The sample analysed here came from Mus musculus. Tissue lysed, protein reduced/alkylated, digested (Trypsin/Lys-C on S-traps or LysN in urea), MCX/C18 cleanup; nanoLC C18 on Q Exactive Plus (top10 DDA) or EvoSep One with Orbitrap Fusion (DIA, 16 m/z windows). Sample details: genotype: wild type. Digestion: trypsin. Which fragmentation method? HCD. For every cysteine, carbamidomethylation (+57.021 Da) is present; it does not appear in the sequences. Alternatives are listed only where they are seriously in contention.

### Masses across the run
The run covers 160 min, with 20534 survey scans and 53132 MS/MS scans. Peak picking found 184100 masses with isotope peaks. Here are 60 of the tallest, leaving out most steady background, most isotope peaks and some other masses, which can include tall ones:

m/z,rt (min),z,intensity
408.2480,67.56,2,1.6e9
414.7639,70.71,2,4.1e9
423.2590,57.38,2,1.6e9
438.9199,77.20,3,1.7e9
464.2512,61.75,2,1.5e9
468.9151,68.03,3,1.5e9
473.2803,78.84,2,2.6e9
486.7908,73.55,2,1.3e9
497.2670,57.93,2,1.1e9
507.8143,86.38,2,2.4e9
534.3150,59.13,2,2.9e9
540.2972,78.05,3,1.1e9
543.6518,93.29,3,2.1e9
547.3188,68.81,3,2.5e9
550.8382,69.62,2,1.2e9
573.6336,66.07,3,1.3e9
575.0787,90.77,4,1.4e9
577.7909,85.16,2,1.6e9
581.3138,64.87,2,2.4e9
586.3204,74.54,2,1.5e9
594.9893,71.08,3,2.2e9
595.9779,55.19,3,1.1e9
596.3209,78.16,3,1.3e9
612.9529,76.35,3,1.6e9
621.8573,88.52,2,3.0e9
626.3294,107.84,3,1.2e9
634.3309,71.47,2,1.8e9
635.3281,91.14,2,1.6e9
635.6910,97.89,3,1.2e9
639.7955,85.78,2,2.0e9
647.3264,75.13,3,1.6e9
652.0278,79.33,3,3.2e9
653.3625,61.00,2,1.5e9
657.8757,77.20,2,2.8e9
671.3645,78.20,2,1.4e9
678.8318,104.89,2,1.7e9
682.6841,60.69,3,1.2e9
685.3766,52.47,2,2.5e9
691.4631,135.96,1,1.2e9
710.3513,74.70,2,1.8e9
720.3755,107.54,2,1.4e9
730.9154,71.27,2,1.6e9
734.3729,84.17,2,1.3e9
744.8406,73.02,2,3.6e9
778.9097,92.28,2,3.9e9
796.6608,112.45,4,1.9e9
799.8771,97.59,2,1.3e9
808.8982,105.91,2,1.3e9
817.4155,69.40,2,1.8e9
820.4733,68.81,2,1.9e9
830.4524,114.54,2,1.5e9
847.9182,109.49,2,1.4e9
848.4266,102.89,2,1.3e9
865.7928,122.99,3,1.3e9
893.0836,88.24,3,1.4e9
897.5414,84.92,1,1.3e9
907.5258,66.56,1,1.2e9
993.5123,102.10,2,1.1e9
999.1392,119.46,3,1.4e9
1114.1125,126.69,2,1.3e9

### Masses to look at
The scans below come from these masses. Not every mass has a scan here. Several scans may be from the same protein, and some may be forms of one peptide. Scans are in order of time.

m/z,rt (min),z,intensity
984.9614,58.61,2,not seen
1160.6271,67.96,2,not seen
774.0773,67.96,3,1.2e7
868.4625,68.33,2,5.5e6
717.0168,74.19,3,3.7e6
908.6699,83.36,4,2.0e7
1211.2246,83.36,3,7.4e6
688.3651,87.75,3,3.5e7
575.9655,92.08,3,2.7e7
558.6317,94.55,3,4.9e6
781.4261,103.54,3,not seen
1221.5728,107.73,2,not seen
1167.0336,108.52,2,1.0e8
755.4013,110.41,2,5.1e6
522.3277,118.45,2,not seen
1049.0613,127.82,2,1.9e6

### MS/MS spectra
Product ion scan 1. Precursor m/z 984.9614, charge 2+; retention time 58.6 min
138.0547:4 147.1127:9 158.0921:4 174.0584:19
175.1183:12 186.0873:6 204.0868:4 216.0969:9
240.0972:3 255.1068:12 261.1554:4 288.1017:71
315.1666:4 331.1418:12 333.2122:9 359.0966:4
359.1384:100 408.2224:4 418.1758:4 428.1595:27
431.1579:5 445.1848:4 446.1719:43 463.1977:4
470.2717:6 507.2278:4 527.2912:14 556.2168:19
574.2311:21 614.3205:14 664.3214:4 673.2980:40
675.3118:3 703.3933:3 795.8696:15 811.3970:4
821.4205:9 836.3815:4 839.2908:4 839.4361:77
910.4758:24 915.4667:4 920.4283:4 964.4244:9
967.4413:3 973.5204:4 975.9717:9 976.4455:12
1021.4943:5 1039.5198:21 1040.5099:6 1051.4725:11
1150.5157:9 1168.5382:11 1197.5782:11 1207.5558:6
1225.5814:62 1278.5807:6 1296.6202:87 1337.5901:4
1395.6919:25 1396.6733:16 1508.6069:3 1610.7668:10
Possible peptides:
1) [Acetyl]-MNASQVAGEEAPQSGHSVK (prob. 99%)
Protein: Rho-related GTP-binding protein RhoD (Rhod, P97348)
Marked peaks:
138.0547:4(unknown) 147.1127:9(y1) 158.0921:4(NA-CO internal) 174.0584:19(b1)
175.1183:12(unknown) 186.0873:6(NA internal) 204.0868:4(unknown) 216.0969:9(SQ internal)
240.0972:3(unknown) 255.1068:12(unknown) 261.1554:4(unknown) 288.1017:71(b2)
315.1666:4(SQV internal) 331.1418:12(a3) 333.2122:9(y3) 359.0966:4(unknown)
359.1384:100(b3) 408.2224:4(unknown) 418.1758:4(a4) 428.1595:27(b4-H2O)
431.1579:5(unknown) 445.1848:4(unknown) 446.1719:43(b4) 463.1977:4(unknown)
470.2717:6(y4) 507.2278:4(PQSGH internal) 527.2912:14(y5) 556.2168:19(b5-H2O)
574.2311:21(b5) 614.3205:14(y6) 664.3214:4(unknown) 673.2980:40(b6)
675.3118:3(unknown) 703.3933:3(unknown) 795.8696:15(unknown) 811.3970:4(unknown)
821.4205:9(y8-H2O) 836.3815:4(unknown) 839.2908:4(unknown) 839.4361:77(y8)
910.4758:24(y9) 915.4667:4(unknown) 920.4283:4(unknown) 964.4244:9(unknown)
967.4413:3(unknown) 973.5204:4(unknown) 975.9717:9(unknown) 976.4455:12(p-NH3++)
1021.4943:5(unknown) 1039.5198:21(y10) 1040.5099:6(unknown) 1051.4725:11(unknown)
1150.5157:9(unknown) 1168.5382:11(unknown) 1197.5782:11(unknown) 1207.5558:6(unknown)
1225.5814:62(y12) 1278.5807:6(unknown) 1296.6202:87(y13) 1337.5901:4(b13-H2O)
1395.6919:25(y14) 1396.6733:16(unknown) 1508.6069:3(unknown) 1610.7668:10(y16)

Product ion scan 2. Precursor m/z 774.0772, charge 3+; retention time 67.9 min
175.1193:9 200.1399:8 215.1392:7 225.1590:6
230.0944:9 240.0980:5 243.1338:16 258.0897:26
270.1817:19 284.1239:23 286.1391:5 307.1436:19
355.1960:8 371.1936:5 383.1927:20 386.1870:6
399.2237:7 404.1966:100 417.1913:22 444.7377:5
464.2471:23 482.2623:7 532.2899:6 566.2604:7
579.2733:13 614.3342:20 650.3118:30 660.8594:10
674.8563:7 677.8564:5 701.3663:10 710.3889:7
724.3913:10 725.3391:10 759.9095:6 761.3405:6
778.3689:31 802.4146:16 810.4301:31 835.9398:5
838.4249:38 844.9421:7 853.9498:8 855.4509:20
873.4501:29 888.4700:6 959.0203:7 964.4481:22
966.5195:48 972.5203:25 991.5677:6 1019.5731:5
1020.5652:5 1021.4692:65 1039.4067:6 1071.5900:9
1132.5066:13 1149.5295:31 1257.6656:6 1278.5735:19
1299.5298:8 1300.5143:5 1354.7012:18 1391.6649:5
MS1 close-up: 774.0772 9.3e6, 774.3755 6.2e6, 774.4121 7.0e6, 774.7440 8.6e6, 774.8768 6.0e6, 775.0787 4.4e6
Possible peptides:
1) MERPGPGIKPGEVVATSPLPCK (prob. 99%)
Protein: Inositol-3-phosphate synthase 1 (Isyna1, Q9JHU9)
Marked peaks:
175.1193:9(unknown) 200.1399:8(unknown) 215.1392:7(unknown) 225.1590:6(unknown)
230.0944:9(PC-CO internal) 240.0980:5(unknown) 243.1338:16(unknown) 258.0897:26(PC internal)
270.1817:19(VVA internal) 284.1239:23(PGE internal) 286.1391:5(b5++) 307.1436:19(y2)
355.1960:8(unknown) 371.1936:5(unknown) 383.1927:20(PGEV internal) 386.1870:6(y3-H2O)
399.2237:7(EVVA internal) 404.1966:100(y3) 417.1913:22(b3) 444.7377:5(unknown)
464.2471:23(unknown) 482.2623:7(PGEVV internal) 532.2899:6(b10++) 566.2604:7(unknown)
579.2733:13(unknown) 614.3342:20(y5) 650.3118:30(b6-H2O) 660.8594:10(unknown)
674.8563:7(b13++) 677.8564:5(y13++) 701.3663:10(y6) 710.3889:7(unknown)
724.3913:10(b14++) 725.3391:10(b7) 759.9095:6(b15++) 761.3405:6(unknown)
778.3689:31(unknown) 802.4146:16(y7) 810.4301:31(b16++) 835.9398:5(unknown)
838.4249:38(b8) 844.9421:7(b17-H2O++) 853.9498:8(b17++) 855.4509:20(unknown)
873.4501:29(y8) 888.4700:6(unknown) 959.0203:7(b19++) 964.4481:22(unknown)
966.5195:48(b9) 972.5203:25(y9) 991.5677:6(unknown) 1019.5731:5(unknown)
1020.5652:5(unknown) 1021.4692:65(unknown) 1039.4067:6(unknown) 1071.5900:9(y10)
1132.5066:13(unknown) 1149.5295:31(unknown) 1257.6656:6(unknown) 1278.5735:19(unknown)
1299.5298:8(unknown) 1300.5143:5(unknown) 1354.7012:18(y13) 1391.6649:5(unknown)

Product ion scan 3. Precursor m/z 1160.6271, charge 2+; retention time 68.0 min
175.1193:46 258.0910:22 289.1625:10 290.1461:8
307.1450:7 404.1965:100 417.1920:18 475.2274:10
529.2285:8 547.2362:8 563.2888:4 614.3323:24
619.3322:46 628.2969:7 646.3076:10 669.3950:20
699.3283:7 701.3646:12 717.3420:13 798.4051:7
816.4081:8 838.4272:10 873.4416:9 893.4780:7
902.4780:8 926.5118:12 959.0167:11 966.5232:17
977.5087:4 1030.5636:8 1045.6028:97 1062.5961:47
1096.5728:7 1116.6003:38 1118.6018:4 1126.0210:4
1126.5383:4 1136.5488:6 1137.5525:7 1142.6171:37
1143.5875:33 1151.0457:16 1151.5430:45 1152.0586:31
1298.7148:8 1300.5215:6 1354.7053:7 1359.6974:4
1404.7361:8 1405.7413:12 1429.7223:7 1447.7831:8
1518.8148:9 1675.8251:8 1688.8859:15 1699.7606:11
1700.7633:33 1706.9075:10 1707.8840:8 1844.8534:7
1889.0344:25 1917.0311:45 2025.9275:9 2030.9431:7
Same neutral mass as scan 2, at another charge and at about the same time. The peaks in common include scan 2's b9, b19++, y2, y3, y5, y6, y8 and y13.
Possible peptides:
1) MERPGPGIKPGEVVATSPLPCK (prob. 90%)
Protein: Inositol-3-phosphate synthase 1 (Isyna1, Q9JHU9)
Marked peaks:
175.1193:46(unknown) 258.0910:22(unknown) 289.1625:10(unknown) 290.1461:8(unknown)
307.1450:7(y2) 404.1965:100(y3) 417.1920:18(b3) 475.2274:10(unknown)
529.2285:8(unknown) 547.2362:8(unknown) 563.2888:4(unknown) 614.3323:24(y5)
619.3322:46(unknown) 628.2969:7(unknown) 646.3076:10(unknown) 669.3950:20(unknown)
699.3283:7(unknown) 701.3646:12(y6) 717.3420:13(unknown) 798.4051:7(unknown)
816.4081:8(unknown) 838.4272:10(b8) 873.4416:9(y8) 893.4780:7(b18-H2O++)
902.4780:8(b18++) 926.5118:12(unknown) 959.0167:11(b19++) 966.5232:17(b9)
977.5087:4(unknown) 1030.5636:8(y20++) 1045.6028:97(unknown) 1062.5961:47(unknown)
1096.5728:7(unknown) 1116.6003:38(unknown) 1118.6018:4(unknown) 1126.0210:4(unknown)
1126.5383:4(unknown) 1136.5488:6(unknown) 1137.5525:7(unknown) 1142.6171:37(unknown)
1143.5875:33(unknown) 1151.0457:16(unknown) 1151.5430:45(unknown) 1152.0586:31(unknown)
1298.7148:8(unknown) 1300.5215:6(unknown) 1354.7053:7(y13) 1359.6974:4(unknown)
1404.7361:8(unknown) 1405.7413:12(unknown) 1429.7223:7(unknown) 1447.7831:8(b14)
1518.8148:9(b15) 1675.8251:8(unknown) 1688.8859:15(b17-H2O) 1699.7606:11(unknown)
1700.7633:33(unknown) 1706.9075:10(b17) 1707.8840:8(unknown) 1844.8534:7(unknown)
1889.0344:25(a19) 1917.0311:45(b19) 2025.9275:9(unknown) 2030.9431:7(unknown)

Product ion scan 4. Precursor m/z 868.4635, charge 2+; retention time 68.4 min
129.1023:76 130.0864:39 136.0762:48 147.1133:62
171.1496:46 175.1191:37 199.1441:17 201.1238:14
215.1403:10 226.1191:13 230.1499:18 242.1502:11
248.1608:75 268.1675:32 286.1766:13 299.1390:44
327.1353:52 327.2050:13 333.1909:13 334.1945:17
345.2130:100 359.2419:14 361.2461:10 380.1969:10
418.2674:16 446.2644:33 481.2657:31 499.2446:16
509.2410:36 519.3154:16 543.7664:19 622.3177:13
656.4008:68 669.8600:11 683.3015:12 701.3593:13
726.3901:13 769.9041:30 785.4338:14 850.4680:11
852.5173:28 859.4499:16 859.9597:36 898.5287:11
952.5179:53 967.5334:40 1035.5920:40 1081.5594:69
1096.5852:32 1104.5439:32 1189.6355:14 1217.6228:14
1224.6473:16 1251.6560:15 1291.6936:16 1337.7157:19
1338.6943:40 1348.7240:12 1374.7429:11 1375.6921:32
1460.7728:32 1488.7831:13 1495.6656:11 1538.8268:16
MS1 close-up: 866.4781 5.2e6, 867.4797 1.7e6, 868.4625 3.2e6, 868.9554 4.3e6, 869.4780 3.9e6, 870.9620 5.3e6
Possible peptides:
1) RDASASLSGTSALTGLTK (prob. 90%)
Protein: Integrator complex subunit 1 (Ints1, Q6P4S8)
Marked peaks:
129.1023:76(y1-H2O) 130.0864:39(y1-NH3) 136.0762:48(unknown) 147.1133:62(y1)
171.1496:46(unknown) 175.1191:37(unknown) 199.1441:17(unknown) 201.1238:14(unknown)
215.1403:10(unknown) 226.1191:13(unknown) 230.1499:18(y2-H2O) 242.1502:11(unknown)
248.1608:75(y2) 268.1675:32(ALT-H2O internal) 286.1766:13(ALT internal) 299.1390:44(unknown)
327.1353:52(unknown) 327.2050:13(unknown) 333.1909:13(unknown) 334.1945:17(unknown)
345.2130:100(unknown) 359.2419:14(unknown) 361.2461:10(y3) 380.1969:10(unknown)
418.2674:16(y4) 446.2644:33(y9++) 481.2657:31(unknown) 499.2446:16(unknown)
509.2410:36(unknown) 519.3154:16(y5) 543.7664:19(b12-H2O++) 622.3177:13(unknown)
656.4008:68(unknown) 669.8600:11(unknown) 683.3015:12(unknown) 701.3593:13(b7)
726.3901:13(unknown) 769.9041:30(unknown) 785.4338:14(unknown) 850.4680:11(unknown)
852.5173:28(unknown) 859.4499:16(p-H2O++) 859.9597:36(p-NH3++) 898.5287:11(unknown)
952.5179:53(unknown) 967.5334:40(unknown) 1035.5920:40(unknown) 1081.5594:69(unknown)
1096.5852:32(unknown) 1104.5439:32(b12) 1189.6355:14(unknown) 1217.6228:14(b13)
1224.6473:16(unknown) 1251.6560:15(unknown) 1291.6936:16(unknown) 1337.7157:19(unknown)
1338.6943:40(unknown) 1348.7240:12(unknown) 1374.7429:11(unknown) 1375.6921:32(b15)
1460.7728:32(a16) 1488.7831:13(b16) 1495.6656:11(unknown) 1538.8268:16(unknown)

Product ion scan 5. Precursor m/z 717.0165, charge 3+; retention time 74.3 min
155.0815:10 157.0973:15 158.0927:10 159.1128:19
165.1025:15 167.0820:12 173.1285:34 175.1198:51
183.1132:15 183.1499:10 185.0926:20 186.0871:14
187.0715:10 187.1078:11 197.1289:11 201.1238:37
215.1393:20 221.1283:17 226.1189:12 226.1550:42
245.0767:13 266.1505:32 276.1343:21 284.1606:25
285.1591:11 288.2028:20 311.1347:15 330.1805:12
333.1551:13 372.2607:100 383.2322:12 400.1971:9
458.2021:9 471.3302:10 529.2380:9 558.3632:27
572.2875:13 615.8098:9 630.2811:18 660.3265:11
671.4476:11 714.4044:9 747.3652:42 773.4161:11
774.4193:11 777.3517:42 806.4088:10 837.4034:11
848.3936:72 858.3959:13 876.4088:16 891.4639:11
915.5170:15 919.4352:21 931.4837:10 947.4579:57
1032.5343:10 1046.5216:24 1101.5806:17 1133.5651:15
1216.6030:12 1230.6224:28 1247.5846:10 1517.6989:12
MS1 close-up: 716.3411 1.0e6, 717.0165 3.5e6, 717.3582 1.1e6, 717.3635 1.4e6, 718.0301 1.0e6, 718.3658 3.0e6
Possible peptides:
1) VTFQGVGDEDGEDEISVPKK (prob. 99%)
Protein: CD2 antigen cytoplasmic tail-binding protein 2 (Cd2bp2, Q9CWK3)
Marked peaks:
155.0815:10(unknown) 157.0973:15(unknown) 158.0927:10(unknown) 159.1128:19(unknown)
165.1025:15(unknown) 167.0820:12(unknown) 173.1285:34(a2) 175.1198:51(unknown)
183.1132:15(b2-H2O) 183.1499:10(unknown) 185.0926:20(unknown) 186.0871:14(unknown)
187.0715:10(unknown) 187.1078:11(unknown) 197.1289:11(unknown) 201.1238:37(b2)
215.1393:20(unknown) 221.1283:17(unknown) 226.1189:12(unknown) 226.1550:42(unknown)
245.0767:13(unknown) 266.1505:32(SVP-H2O internal) 276.1343:21(unknown) 284.1606:25(SVP internal)
285.1591:11(unknown) 288.2028:20(unknown) 311.1347:15(unknown) 330.1805:12(b3-H2O)
333.1551:13(FQG internal) 372.2607:100(y3) 383.2322:12(unknown) 400.1971:9(unknown)
458.2021:9(unknown) 471.3302:10(y4) 529.2380:9(unknown) 558.3632:27(y5)
572.2875:13(unknown) 615.8098:9(unknown) 630.2811:18(unknown) 660.3265:11(unknown)
671.4476:11(y6) 714.4044:9(unknown) 747.3652:42(unknown) 773.4161:11(unknown)
774.4193:11(unknown) 777.3517:42(unknown) 806.4088:10(unknown) 837.4034:11(y16++)
848.3936:72(unknown) 858.3959:13(unknown) 876.4088:16(unknown) 891.4639:11(unknown)
915.5170:15(y8) 919.4352:21(unknown) 931.4837:10(unknown) 947.4579:57(unknown)
1032.5343:10(unknown) 1046.5216:24(unknown) 1101.5806:17(y10) 1133.5651:15(unknown)
1216.6030:12(y11) 1230.6224:28(unknown) 1247.5846:10(unknown) 1517.6989:12(y14)

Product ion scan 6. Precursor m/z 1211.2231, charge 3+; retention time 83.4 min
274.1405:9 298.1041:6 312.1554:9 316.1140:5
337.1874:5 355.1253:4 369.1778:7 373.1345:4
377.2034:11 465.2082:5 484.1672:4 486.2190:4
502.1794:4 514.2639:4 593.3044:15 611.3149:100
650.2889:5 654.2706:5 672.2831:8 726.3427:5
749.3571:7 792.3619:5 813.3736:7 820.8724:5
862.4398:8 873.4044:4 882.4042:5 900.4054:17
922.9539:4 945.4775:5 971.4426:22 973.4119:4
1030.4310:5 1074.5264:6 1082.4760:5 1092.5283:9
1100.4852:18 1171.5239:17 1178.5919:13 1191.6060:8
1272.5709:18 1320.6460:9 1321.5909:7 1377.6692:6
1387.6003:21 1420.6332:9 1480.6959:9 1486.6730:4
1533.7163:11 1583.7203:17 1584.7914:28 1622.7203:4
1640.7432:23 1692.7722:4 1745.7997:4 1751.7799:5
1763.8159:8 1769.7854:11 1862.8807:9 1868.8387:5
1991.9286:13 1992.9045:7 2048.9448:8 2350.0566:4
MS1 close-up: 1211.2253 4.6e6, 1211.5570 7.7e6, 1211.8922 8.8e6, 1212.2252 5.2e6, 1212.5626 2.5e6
Possible peptides:
1) AVEGEGEPAAAHSDVLTEVEGPVDTAEASSDPHTEK (prob. 99%)
Protein: A-kinase anchor protein 8 (Akap8, Q9DBR0)
Marked peaks:
274.1405:9(unknown) 298.1041:6(EGE-H2O internal) 312.1554:9(PVD internal) 316.1140:5(EGE internal)
337.1874:5(unknown) 355.1253:4(unknown) 369.1778:7(EPAA internal) 373.1345:4(EGEG internal)
377.2034:11(y3) 465.2082:5(PHTE internal) 484.1672:4(unknown) 486.2190:4(b5)
502.1794:4(unknown) 514.2639:4(y4) 593.3044:15(y5-H2O) 611.3149:100(y5)
650.2889:5(unknown) 654.2706:5(b7-H2O) 672.2831:8(b7) 726.3427:5(y6)
749.3571:7(unknown) 792.3619:5(y15++) 813.3736:7(y7) 820.8724:5(y16++)
862.4398:8(unknown) 873.4044:4(b18-H2O++) 882.4042:5(b18++) 900.4054:17(y8)
922.9539:4(unknown) 945.4775:5(unknown) 971.4426:22(y9) 973.4119:4(unknown)
1030.4310:5(unknown) 1074.5264:6(unknown) 1082.4760:5(y10-H2O) 1092.5283:9(unknown)
1100.4852:18(y10) 1171.5239:17(y11) 1178.5919:13(unknown) 1191.6060:8(unknown)
1272.5709:18(y12) 1320.6460:9(unknown) 1321.5909:7(unknown) 1377.6692:6(unknown)
1387.6003:21(y13) 1420.6332:9(b15) 1480.6959:9(y29++) 1486.6730:4(y14)
1533.7163:11(b16) 1583.7203:17(y15) 1584.7914:28(unknown) 1622.7203:4(y16-H2O)
1640.7432:23(y16) 1692.7722:4(unknown) 1745.7997:4(b18-H2O) 1751.7799:5(y17-H2O)
1763.8159:8(b18) 1769.7854:11(y17) 1862.8807:9(b19) 1868.8387:5(y18)
1991.9286:13(b20) 1992.9045:7(unknown) 2048.9448:8(b21) 2350.0566:4(unknown)

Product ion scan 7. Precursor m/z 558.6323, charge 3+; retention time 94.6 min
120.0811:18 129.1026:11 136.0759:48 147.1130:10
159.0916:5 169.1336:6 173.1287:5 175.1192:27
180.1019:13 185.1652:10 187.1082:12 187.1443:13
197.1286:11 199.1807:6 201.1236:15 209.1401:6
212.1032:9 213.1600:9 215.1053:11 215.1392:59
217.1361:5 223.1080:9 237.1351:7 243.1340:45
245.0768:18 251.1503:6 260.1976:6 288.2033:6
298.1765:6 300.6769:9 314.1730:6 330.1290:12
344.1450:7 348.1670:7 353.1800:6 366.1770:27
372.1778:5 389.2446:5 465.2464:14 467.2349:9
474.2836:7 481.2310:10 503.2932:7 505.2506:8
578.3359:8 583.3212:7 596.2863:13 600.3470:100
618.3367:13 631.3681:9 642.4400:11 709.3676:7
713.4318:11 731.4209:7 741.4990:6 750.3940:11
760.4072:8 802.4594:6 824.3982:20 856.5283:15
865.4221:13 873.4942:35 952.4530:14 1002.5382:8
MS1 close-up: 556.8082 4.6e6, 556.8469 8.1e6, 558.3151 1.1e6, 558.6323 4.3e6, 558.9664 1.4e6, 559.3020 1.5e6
Possible peptides:
1) DLHVLMDHLPNTLR (prob. 99%)
Protein: Nucleolar pre-ribosomal-associated protein 1 (Urb1, Q571H0)
Marked peaks:
120.0811:18(unknown) 129.1026:11(unknown) 136.0759:48(unknown) 147.1130:10(unknown)
159.0916:5(unknown) 169.1336:6(unknown) 173.1287:5(unknown) 175.1192:27(y1)
180.1019:13(unknown) 185.1652:10(unknown) 187.1082:12(unknown) 187.1443:13(unknown)
197.1286:11(unknown) 199.1807:6(unknown) 201.1236:15(a2) 209.1401:6(unknown)
212.1032:9(unknown) 213.1600:9(unknown) 215.1053:11(unknown) 215.1392:59(unknown)
217.1361:5(unknown) 223.1080:9(unknown) 237.1351:7(unknown) 243.1340:45(unknown)
245.0768:18(unknown) 251.1503:6(unknown) 260.1976:6(unknown) 288.2033:6(y2)
298.1765:6(unknown) 300.6769:9(y5++) 314.1730:6(unknown) 330.1290:12(unknown)
344.1450:7(unknown) 348.1670:7(b3-H2O) 353.1800:6(unknown) 366.1770:27(b3)
372.1778:5(unknown) 389.2446:5(unknown) 465.2464:14(b4) 467.2349:9(unknown)
474.2836:7(unknown) 481.2310:10(b8++) 503.2932:7(y4) 505.2506:8(unknown)
578.3359:8(b5) 583.3212:7(y5-NH3) 596.2863:13(unknown) 600.3470:100(y5)
618.3367:13(unknown) 631.3681:9(unknown) 642.4400:11(unknown) 709.3676:7(b6)
713.4318:11(y6) 731.4209:7(unknown) 741.4990:6(unknown) 750.3940:11(b13++)
760.4072:8(unknown) 802.4594:6(unknown) 824.3982:20(b7) 856.5283:15(unknown)
865.4221:13(unknown) 873.4942:35(unknown) 952.4530:14(unknown) 1002.5382:8(unknown)

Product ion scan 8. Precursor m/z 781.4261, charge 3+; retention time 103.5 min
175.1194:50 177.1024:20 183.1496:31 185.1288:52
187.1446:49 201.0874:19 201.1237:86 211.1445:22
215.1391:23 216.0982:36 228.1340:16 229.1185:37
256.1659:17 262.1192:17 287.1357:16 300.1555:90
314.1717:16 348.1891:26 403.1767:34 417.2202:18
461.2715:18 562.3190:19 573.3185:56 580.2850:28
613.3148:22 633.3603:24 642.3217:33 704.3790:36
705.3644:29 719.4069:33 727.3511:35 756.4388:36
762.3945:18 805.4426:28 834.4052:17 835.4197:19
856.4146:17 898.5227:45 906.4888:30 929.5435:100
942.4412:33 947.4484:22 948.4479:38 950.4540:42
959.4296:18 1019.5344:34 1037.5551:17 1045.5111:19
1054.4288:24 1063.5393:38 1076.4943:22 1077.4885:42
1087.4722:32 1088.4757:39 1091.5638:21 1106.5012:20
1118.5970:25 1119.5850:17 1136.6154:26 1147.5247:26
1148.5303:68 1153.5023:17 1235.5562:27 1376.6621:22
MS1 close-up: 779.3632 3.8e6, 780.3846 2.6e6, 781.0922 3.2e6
Possible peptides:
1) GSLPPHYALTVLNATTAATLSNK isolated at M+2 (prob. 90%)
Protein: Protein MON2 homolog (Mon2, Q80TL7)
Marked peaks:
175.1194:50(unknown) 177.1024:20(unknown) 183.1496:31(unknown) 185.1288:52(unknown)
187.1446:49(unknown) 201.0874:19(unknown) 201.1237:86(unknown) 211.1445:22(unknown)
215.1391:23(unknown) 216.0982:36(unknown) 228.1340:16(unknown) 229.1185:37(unknown)
256.1659:17(unknown) 262.1192:17(unknown) 287.1357:16(unknown) 300.1555:90(unknown)
314.1717:16(unknown) 348.1891:26(y3) 403.1767:34(unknown) 417.2202:18(unknown)
461.2715:18(y4) 562.3190:19(y5) 573.3185:56(unknown) 580.2850:28(unknown)
613.3148:22(unknown) 633.3603:24(y6) 642.3217:33(unknown) 704.3790:36(unknown)
705.3644:29(unknown) 719.4069:33(unknown) 727.3511:35(unknown) 756.4388:36(unknown)
762.3945:18(unknown) 805.4426:28(y8) 834.4052:17(unknown) 835.4197:19(unknown)
856.4146:17(unknown) 898.5227:45(unknown) 906.4888:30(y9) 929.5435:100(unknown)
942.4412:33(unknown) 947.4484:22(unknown) 948.4479:38(unknown) 950.4540:42(unknown)
959.4296:18(unknown) 1019.5344:34(b10-H2O) 1037.5551:17(b10) 1045.5111:19(unknown)
1054.4288:24(unknown) 1063.5393:38(unknown) 1076.4943:22(unknown) 1077.4885:42(unknown)
1087.4722:32(unknown) 1088.4757:39(unknown) 1091.5638:21(y11) 1106.5012:20(unknown)
1118.5970:25(b11-H2O) 1119.5850:17(unknown) 1136.6154:26(b11) 1147.5247:26(unknown)
1148.5303:68(unknown) 1153.5023:17(unknown) 1235.5562:27(unknown) 1376.6621:22(unknown)

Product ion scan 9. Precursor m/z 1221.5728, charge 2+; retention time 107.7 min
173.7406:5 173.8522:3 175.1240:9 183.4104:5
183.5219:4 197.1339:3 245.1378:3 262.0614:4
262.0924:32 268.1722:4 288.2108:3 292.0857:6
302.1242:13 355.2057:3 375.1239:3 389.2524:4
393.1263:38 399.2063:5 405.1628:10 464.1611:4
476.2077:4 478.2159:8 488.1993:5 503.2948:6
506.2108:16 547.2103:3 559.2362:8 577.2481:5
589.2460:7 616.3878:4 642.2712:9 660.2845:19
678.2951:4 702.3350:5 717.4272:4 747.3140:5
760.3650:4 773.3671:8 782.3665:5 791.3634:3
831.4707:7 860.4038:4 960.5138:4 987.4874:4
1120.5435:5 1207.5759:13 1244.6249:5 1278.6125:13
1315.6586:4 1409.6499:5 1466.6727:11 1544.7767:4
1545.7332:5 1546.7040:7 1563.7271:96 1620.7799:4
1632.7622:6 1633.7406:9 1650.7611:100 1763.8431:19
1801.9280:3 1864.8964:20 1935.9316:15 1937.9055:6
Possible peptides:
1) TCMIATISPGMASCENTLNTLR isolated at M+1 (prob. 90%)
Protein: Kinesin-like protein KIF2A (Kif2a, P28740)
Marked peaks:
173.7406:5(unknown) 173.8522:3(unknown) 175.1240:9(unknown) 183.4104:5(unknown)
183.5219:4(unknown) 197.1339:3(unknown) 245.1378:3(unknown) 262.0614:4(unknown)
262.0924:32(unknown) 268.1722:4(unknown) 288.2108:3(unknown) 292.0857:6(unknown)
302.1242:13(unknown) 355.2057:3(unknown) 375.1239:3(unknown) 389.2524:4(y3)
393.1263:38(b3) 399.2063:5(unknown) 405.1628:10(CMI internal) 464.1611:4(unknown)
476.2077:4(unknown) 478.2159:8(a4) 488.1993:5(b4-H2O) 503.2948:6(y4)
506.2108:16(b4) 547.2103:3(unknown) 559.2362:8(b5-H2O) 577.2481:5(b5)
589.2460:7(unknown) 616.3878:4(unknown) 642.2712:9(unknown) 660.2845:19(b6-H2O)
678.2951:4(b6) 702.3350:5(unknown) 717.4272:4(y6) 747.3140:5(unknown)
760.3650:4(unknown) 773.3671:8(b7-H2O) 782.3665:5(y14++) 791.3634:3(unknown)
831.4707:7(y7) 860.4038:4(b8-H2O) 960.5138:4(y8) 987.4874:4(unknown)
1120.5435:5(y9) 1207.5759:13(y10) 1244.6249:5(unknown) 1278.6125:13(y11)
1315.6586:4(unknown) 1409.6499:5(y12) 1466.6727:11(y13) 1544.7767:4(unknown)
1545.7332:5(unknown) 1546.7040:7(y14-NH3) 1563.7271:96(y14) 1620.7799:4(unknown)
1632.7622:6(y15-H2O) 1633.7406:9(y15-NH3) 1650.7611:100(y15) 1763.8431:19(y16)
1801.9280:3(unknown) 1864.8964:20(y17) 1935.9316:15(y18) 1937.9055:6(unknown)

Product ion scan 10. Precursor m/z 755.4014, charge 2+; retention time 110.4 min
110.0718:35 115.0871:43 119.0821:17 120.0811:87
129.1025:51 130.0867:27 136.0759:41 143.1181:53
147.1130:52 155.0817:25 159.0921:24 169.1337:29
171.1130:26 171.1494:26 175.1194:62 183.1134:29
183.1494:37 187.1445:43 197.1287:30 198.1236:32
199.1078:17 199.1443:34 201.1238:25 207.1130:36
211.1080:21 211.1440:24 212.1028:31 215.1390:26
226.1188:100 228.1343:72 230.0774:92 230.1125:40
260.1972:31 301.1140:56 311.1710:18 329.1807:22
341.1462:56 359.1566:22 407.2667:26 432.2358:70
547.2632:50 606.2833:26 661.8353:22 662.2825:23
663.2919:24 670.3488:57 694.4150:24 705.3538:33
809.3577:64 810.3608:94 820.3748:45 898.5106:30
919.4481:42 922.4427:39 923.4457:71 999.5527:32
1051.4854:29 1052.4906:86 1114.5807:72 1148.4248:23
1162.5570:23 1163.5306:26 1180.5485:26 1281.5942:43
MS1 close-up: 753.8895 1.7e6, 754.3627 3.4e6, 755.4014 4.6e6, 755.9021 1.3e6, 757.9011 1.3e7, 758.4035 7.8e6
Possible peptides:
1) AVPQDTGFSSLFLK (prob. 99%)
Protein: Integrator complex subunit 1 (Ints1, Q6P4S8)
Marked peaks:
110.0718:35(unknown) 115.0871:43(unknown) 119.0821:17(unknown) 120.0811:87(immonium F)
129.1025:51(y1-H2O) 130.0867:27(y1-NH3) 136.0759:41(unknown) 143.1181:53(a2)
147.1130:52(y1) 155.0817:25(unknown) 159.0921:24(unknown) 169.1337:29(unknown)
171.1130:26(b2) 171.1494:26(unknown) 175.1194:62(unknown) 183.1134:29(unknown)
183.1494:37(unknown) 187.1445:43(unknown) 197.1287:30(unknown) 198.1236:32(unknown)
199.1078:17(unknown) 199.1443:34(unknown) 201.1238:25(unknown) 207.1130:36(unknown)
211.1080:21(unknown) 211.1440:24(unknown) 212.1028:31(unknown) 215.1390:26(unknown)
226.1188:100(unknown) 228.1343:72(unknown) 230.0774:92(unknown) 230.1125:40(unknown)
260.1972:31(y2) 301.1140:56(unknown) 311.1710:18(unknown) 329.1807:22(unknown)
341.1462:56(PQD internal) 359.1566:22(unknown) 407.2667:26(y3) 432.2358:70(unknown)
547.2632:50(unknown) 606.2833:26(unknown) 661.8353:22(y12-NH3++) 662.2825:23(unknown)
663.2919:24(unknown) 670.3488:57(y12++) 694.4150:24(y6) 705.3538:33(unknown)
809.3577:64(unknown) 810.3608:94(unknown) 820.3748:45(unknown) 898.5106:30(y8)
919.4481:42(unknown) 922.4427:39(unknown) 923.4457:71(unknown) 999.5527:32(y9)
1051.4854:29(unknown) 1052.4906:86(unknown) 1114.5807:72(y10) 1148.4248:23(unknown)
1162.5570:23(unknown) 1163.5306:26(unknown) 1180.5485:26(unknown) 1281.5942:43(unknown)
Likely also present: LNTQEIFDDWAR, 2+, precursor 754.36. Ions: y1 175.1194, b2 228.1343, b3 329.1807, y3 432.2358, y4 547.2632, y6 809.3577, y7 922.4427, y8 1051.4854

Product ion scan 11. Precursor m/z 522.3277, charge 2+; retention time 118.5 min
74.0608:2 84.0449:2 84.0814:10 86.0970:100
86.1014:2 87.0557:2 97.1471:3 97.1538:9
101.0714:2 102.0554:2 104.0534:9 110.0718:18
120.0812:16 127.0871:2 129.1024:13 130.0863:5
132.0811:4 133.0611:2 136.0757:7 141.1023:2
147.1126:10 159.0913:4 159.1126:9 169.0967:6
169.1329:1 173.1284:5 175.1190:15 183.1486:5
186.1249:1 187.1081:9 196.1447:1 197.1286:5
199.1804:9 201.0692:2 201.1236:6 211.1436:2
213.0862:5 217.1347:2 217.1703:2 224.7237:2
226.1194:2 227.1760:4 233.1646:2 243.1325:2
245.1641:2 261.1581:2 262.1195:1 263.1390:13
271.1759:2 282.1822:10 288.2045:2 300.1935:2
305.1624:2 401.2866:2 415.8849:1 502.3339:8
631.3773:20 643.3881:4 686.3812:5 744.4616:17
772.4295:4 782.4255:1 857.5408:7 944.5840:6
Possible peptides:
1) VSLLETLLR (prob. 99%)
Protein: Centrosome-associated protein CEP250 (Cep250, Q60952)
Marked peaks:
74.0608:2(immonium T) 84.0449:2(immonium E-H2O) 84.0814:10(unknown) 86.0970:100(immonium L/I)
86.1014:2(unknown) 87.0557:2(unknown) 97.1471:3(unknown) 97.1538:9(unknown)
101.0714:2(unknown) 102.0554:2(immonium E) 104.0534:9(unknown) 110.0718:18(unknown)
120.0812:16(unknown) 127.0871:2(unknown) 129.1024:13(unknown) 130.0863:5(unknown)
132.0811:4(unknown) 133.0611:2(unknown) 136.0757:7(unknown) 141.1023:2(unknown)
147.1126:10(unknown) 159.0913:4(unknown) 159.1126:9(a2) 169.0967:6(b2-H2O)
169.1329:1(unknown) 173.1284:5(SL-CO internal) 175.1190:15(y1) 183.1486:5(unknown)
186.1249:1(unknown) 187.1081:9(b2) 196.1447:1(unknown) 197.1286:5(unknown)
199.1804:9(LL-CO internal) 201.0692:2(unknown) 201.1236:6(SL internal) 211.1436:2(unknown)
213.0862:5(unknown) 217.1347:2(unknown) 217.1703:2(unknown) 224.7237:2(unknown)
226.1194:2(unknown) 227.1760:4(LL internal) 233.1646:2(unknown) 243.1325:2(LE internal)
245.1641:2(unknown) 261.1581:2(unknown) 262.1195:1(unknown) 263.1390:13(unknown)
271.1759:2(y2-NH3) 282.1822:10(b3-H2O) 288.2045:2(y2) 300.1935:2(b3)
305.1624:2(unknown) 401.2866:2(y3) 415.8849:1(unknown) 502.3339:8(y4)
631.3773:20(y5) 643.3881:4(unknown) 686.3812:5(unknown) 744.4616:17(y6)
772.4295:4(unknown) 782.4255:1(unknown) 857.5408:7(y7) 944.5840:6(y8)

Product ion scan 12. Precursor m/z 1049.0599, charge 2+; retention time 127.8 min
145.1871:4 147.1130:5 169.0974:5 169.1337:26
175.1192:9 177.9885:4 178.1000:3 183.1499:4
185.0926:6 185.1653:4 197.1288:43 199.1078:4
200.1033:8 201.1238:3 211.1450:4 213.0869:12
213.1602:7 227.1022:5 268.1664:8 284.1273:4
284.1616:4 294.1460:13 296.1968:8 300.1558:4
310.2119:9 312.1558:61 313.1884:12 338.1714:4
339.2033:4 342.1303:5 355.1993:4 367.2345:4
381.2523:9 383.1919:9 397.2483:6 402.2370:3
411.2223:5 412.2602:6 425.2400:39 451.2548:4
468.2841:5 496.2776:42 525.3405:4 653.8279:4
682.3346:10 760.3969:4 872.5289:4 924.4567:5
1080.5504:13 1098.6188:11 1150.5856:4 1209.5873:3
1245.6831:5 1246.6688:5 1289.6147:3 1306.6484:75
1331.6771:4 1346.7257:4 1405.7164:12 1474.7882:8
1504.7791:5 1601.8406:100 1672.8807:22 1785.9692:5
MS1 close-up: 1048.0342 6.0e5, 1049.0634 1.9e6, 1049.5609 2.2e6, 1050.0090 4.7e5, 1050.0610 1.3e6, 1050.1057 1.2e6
Possible peptides:
1) DPVLAPVVPEGVLEYCLAR (prob. 99%)
Protein: Nucleolar pre-ribosomal-associated protein 1 (Urb1, Q571H0)
Marked peaks:
145.1871:4(unknown) 147.1130:5(unknown) 169.0974:5(AP internal) 169.1337:26(PV-CO internal)
175.1192:9(y1) 177.9885:4(unknown) 178.1000:3(unknown) 183.1499:4(unknown)
185.0926:6(a2) 185.1653:4(VL-CO internal) 197.1288:43(PV internal) 199.1078:4(PE-CO internal)
200.1033:8(unknown) 201.1238:3(unknown) 211.1450:4(unknown) 213.0869:12(b2)
213.1602:7(VL internal) 227.1022:5(PE internal) 268.1664:8(APV internal) 284.1273:4(unknown)
284.1616:4(a3) 294.1460:13(b3-H2O) 296.1968:8(PVV internal) 300.1558:4(unknown)
310.2119:9(PVL internal) 312.1558:61(b3) 313.1884:12(unknown) 338.1714:4(unknown)
339.2033:4(unknown) 342.1303:5(unknown) 355.1993:4(unknown) 367.2345:4(APVV internal)
381.2523:9(PVLA internal) 383.1919:9(VPEG internal) 397.2483:6(a4) 402.2370:3(unknown)
411.2223:5(unknown) 412.2602:6(unknown) 425.2400:39(b4) 451.2548:4(unknown)
468.2841:5(a5) 496.2776:42(b5) 525.3405:4(unknown) 653.8279:4(y11++)
682.3346:10(y5) 760.3969:4(unknown) 872.5289:4(unknown) 924.4567:5(y7)
1080.5504:13(y9) 1098.6188:11(unknown) 1150.5856:4(unknown) 1209.5873:3(y10)
1245.6831:5(unknown) 1246.6688:5(unknown) 1289.6147:3(y11-NH3) 1306.6484:75(y11)
1331.6771:4(unknown) 1346.7257:4(unknown) 1405.7164:12(y12) 1474.7882:8(unknown)
1504.7791:5(y13) 1601.8406:100(y14) 1672.8807:22(y15) 1785.9692:5(y16)

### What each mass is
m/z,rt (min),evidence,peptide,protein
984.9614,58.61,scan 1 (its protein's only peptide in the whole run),[Acetyl]-MNASQVAGEEAPQSGHSVK,Rhod (rests on one peptide)
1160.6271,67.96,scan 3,MERPGPGIKPGEVVATSPLPCK,Isyna1
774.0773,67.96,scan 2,MERPGPGIKPGEVVATSPLPCK,Isyna1
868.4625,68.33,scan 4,RDASASLSGTSALTGLTK,Ints1
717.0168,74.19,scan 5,VTFQGVGDEDGEDEISVPKK,Cd2bp2
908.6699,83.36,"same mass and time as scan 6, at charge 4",AVEGEGEPAAAHSDVLTEVEGPVDTAEASSDPHTEK,Akap8
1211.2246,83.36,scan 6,AVEGEGEPAAAHSDVLTEVEGPVDTAEASSDPHTEK,Akap8
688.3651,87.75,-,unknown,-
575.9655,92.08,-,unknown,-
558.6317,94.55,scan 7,DLHVLMDHLPNTLR,Urb1
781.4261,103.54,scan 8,GSLPPHYALTVLNATTAATLSNK isolated at M+2,Mon2
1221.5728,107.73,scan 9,TCMIATISPGMASCENTLNTLR isolated at M+1,Kif2a
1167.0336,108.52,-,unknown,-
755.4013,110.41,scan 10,AVPQDTGFSSLFLK,Ints1
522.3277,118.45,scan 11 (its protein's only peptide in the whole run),VSLLETLLR,Cep250 (rests on one peptide)
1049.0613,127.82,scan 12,DPVLAPVVPEGVLEYCLAR,Urb1

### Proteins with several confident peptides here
- Scans 4 and 10: 2 peptides of Integrator complex subunit 1 (Ints1, Q6P4S8). These scans cover residues 59-76 and 1447-1460 of its 2195 residues.
- Scans 7 and 12: 2 peptides of Nucleolar pre-ribosomal-associated protein 1 (Urb1, Q571H0). These scans cover residues 1205-1223 and 1334-1347 of its 2274 residues.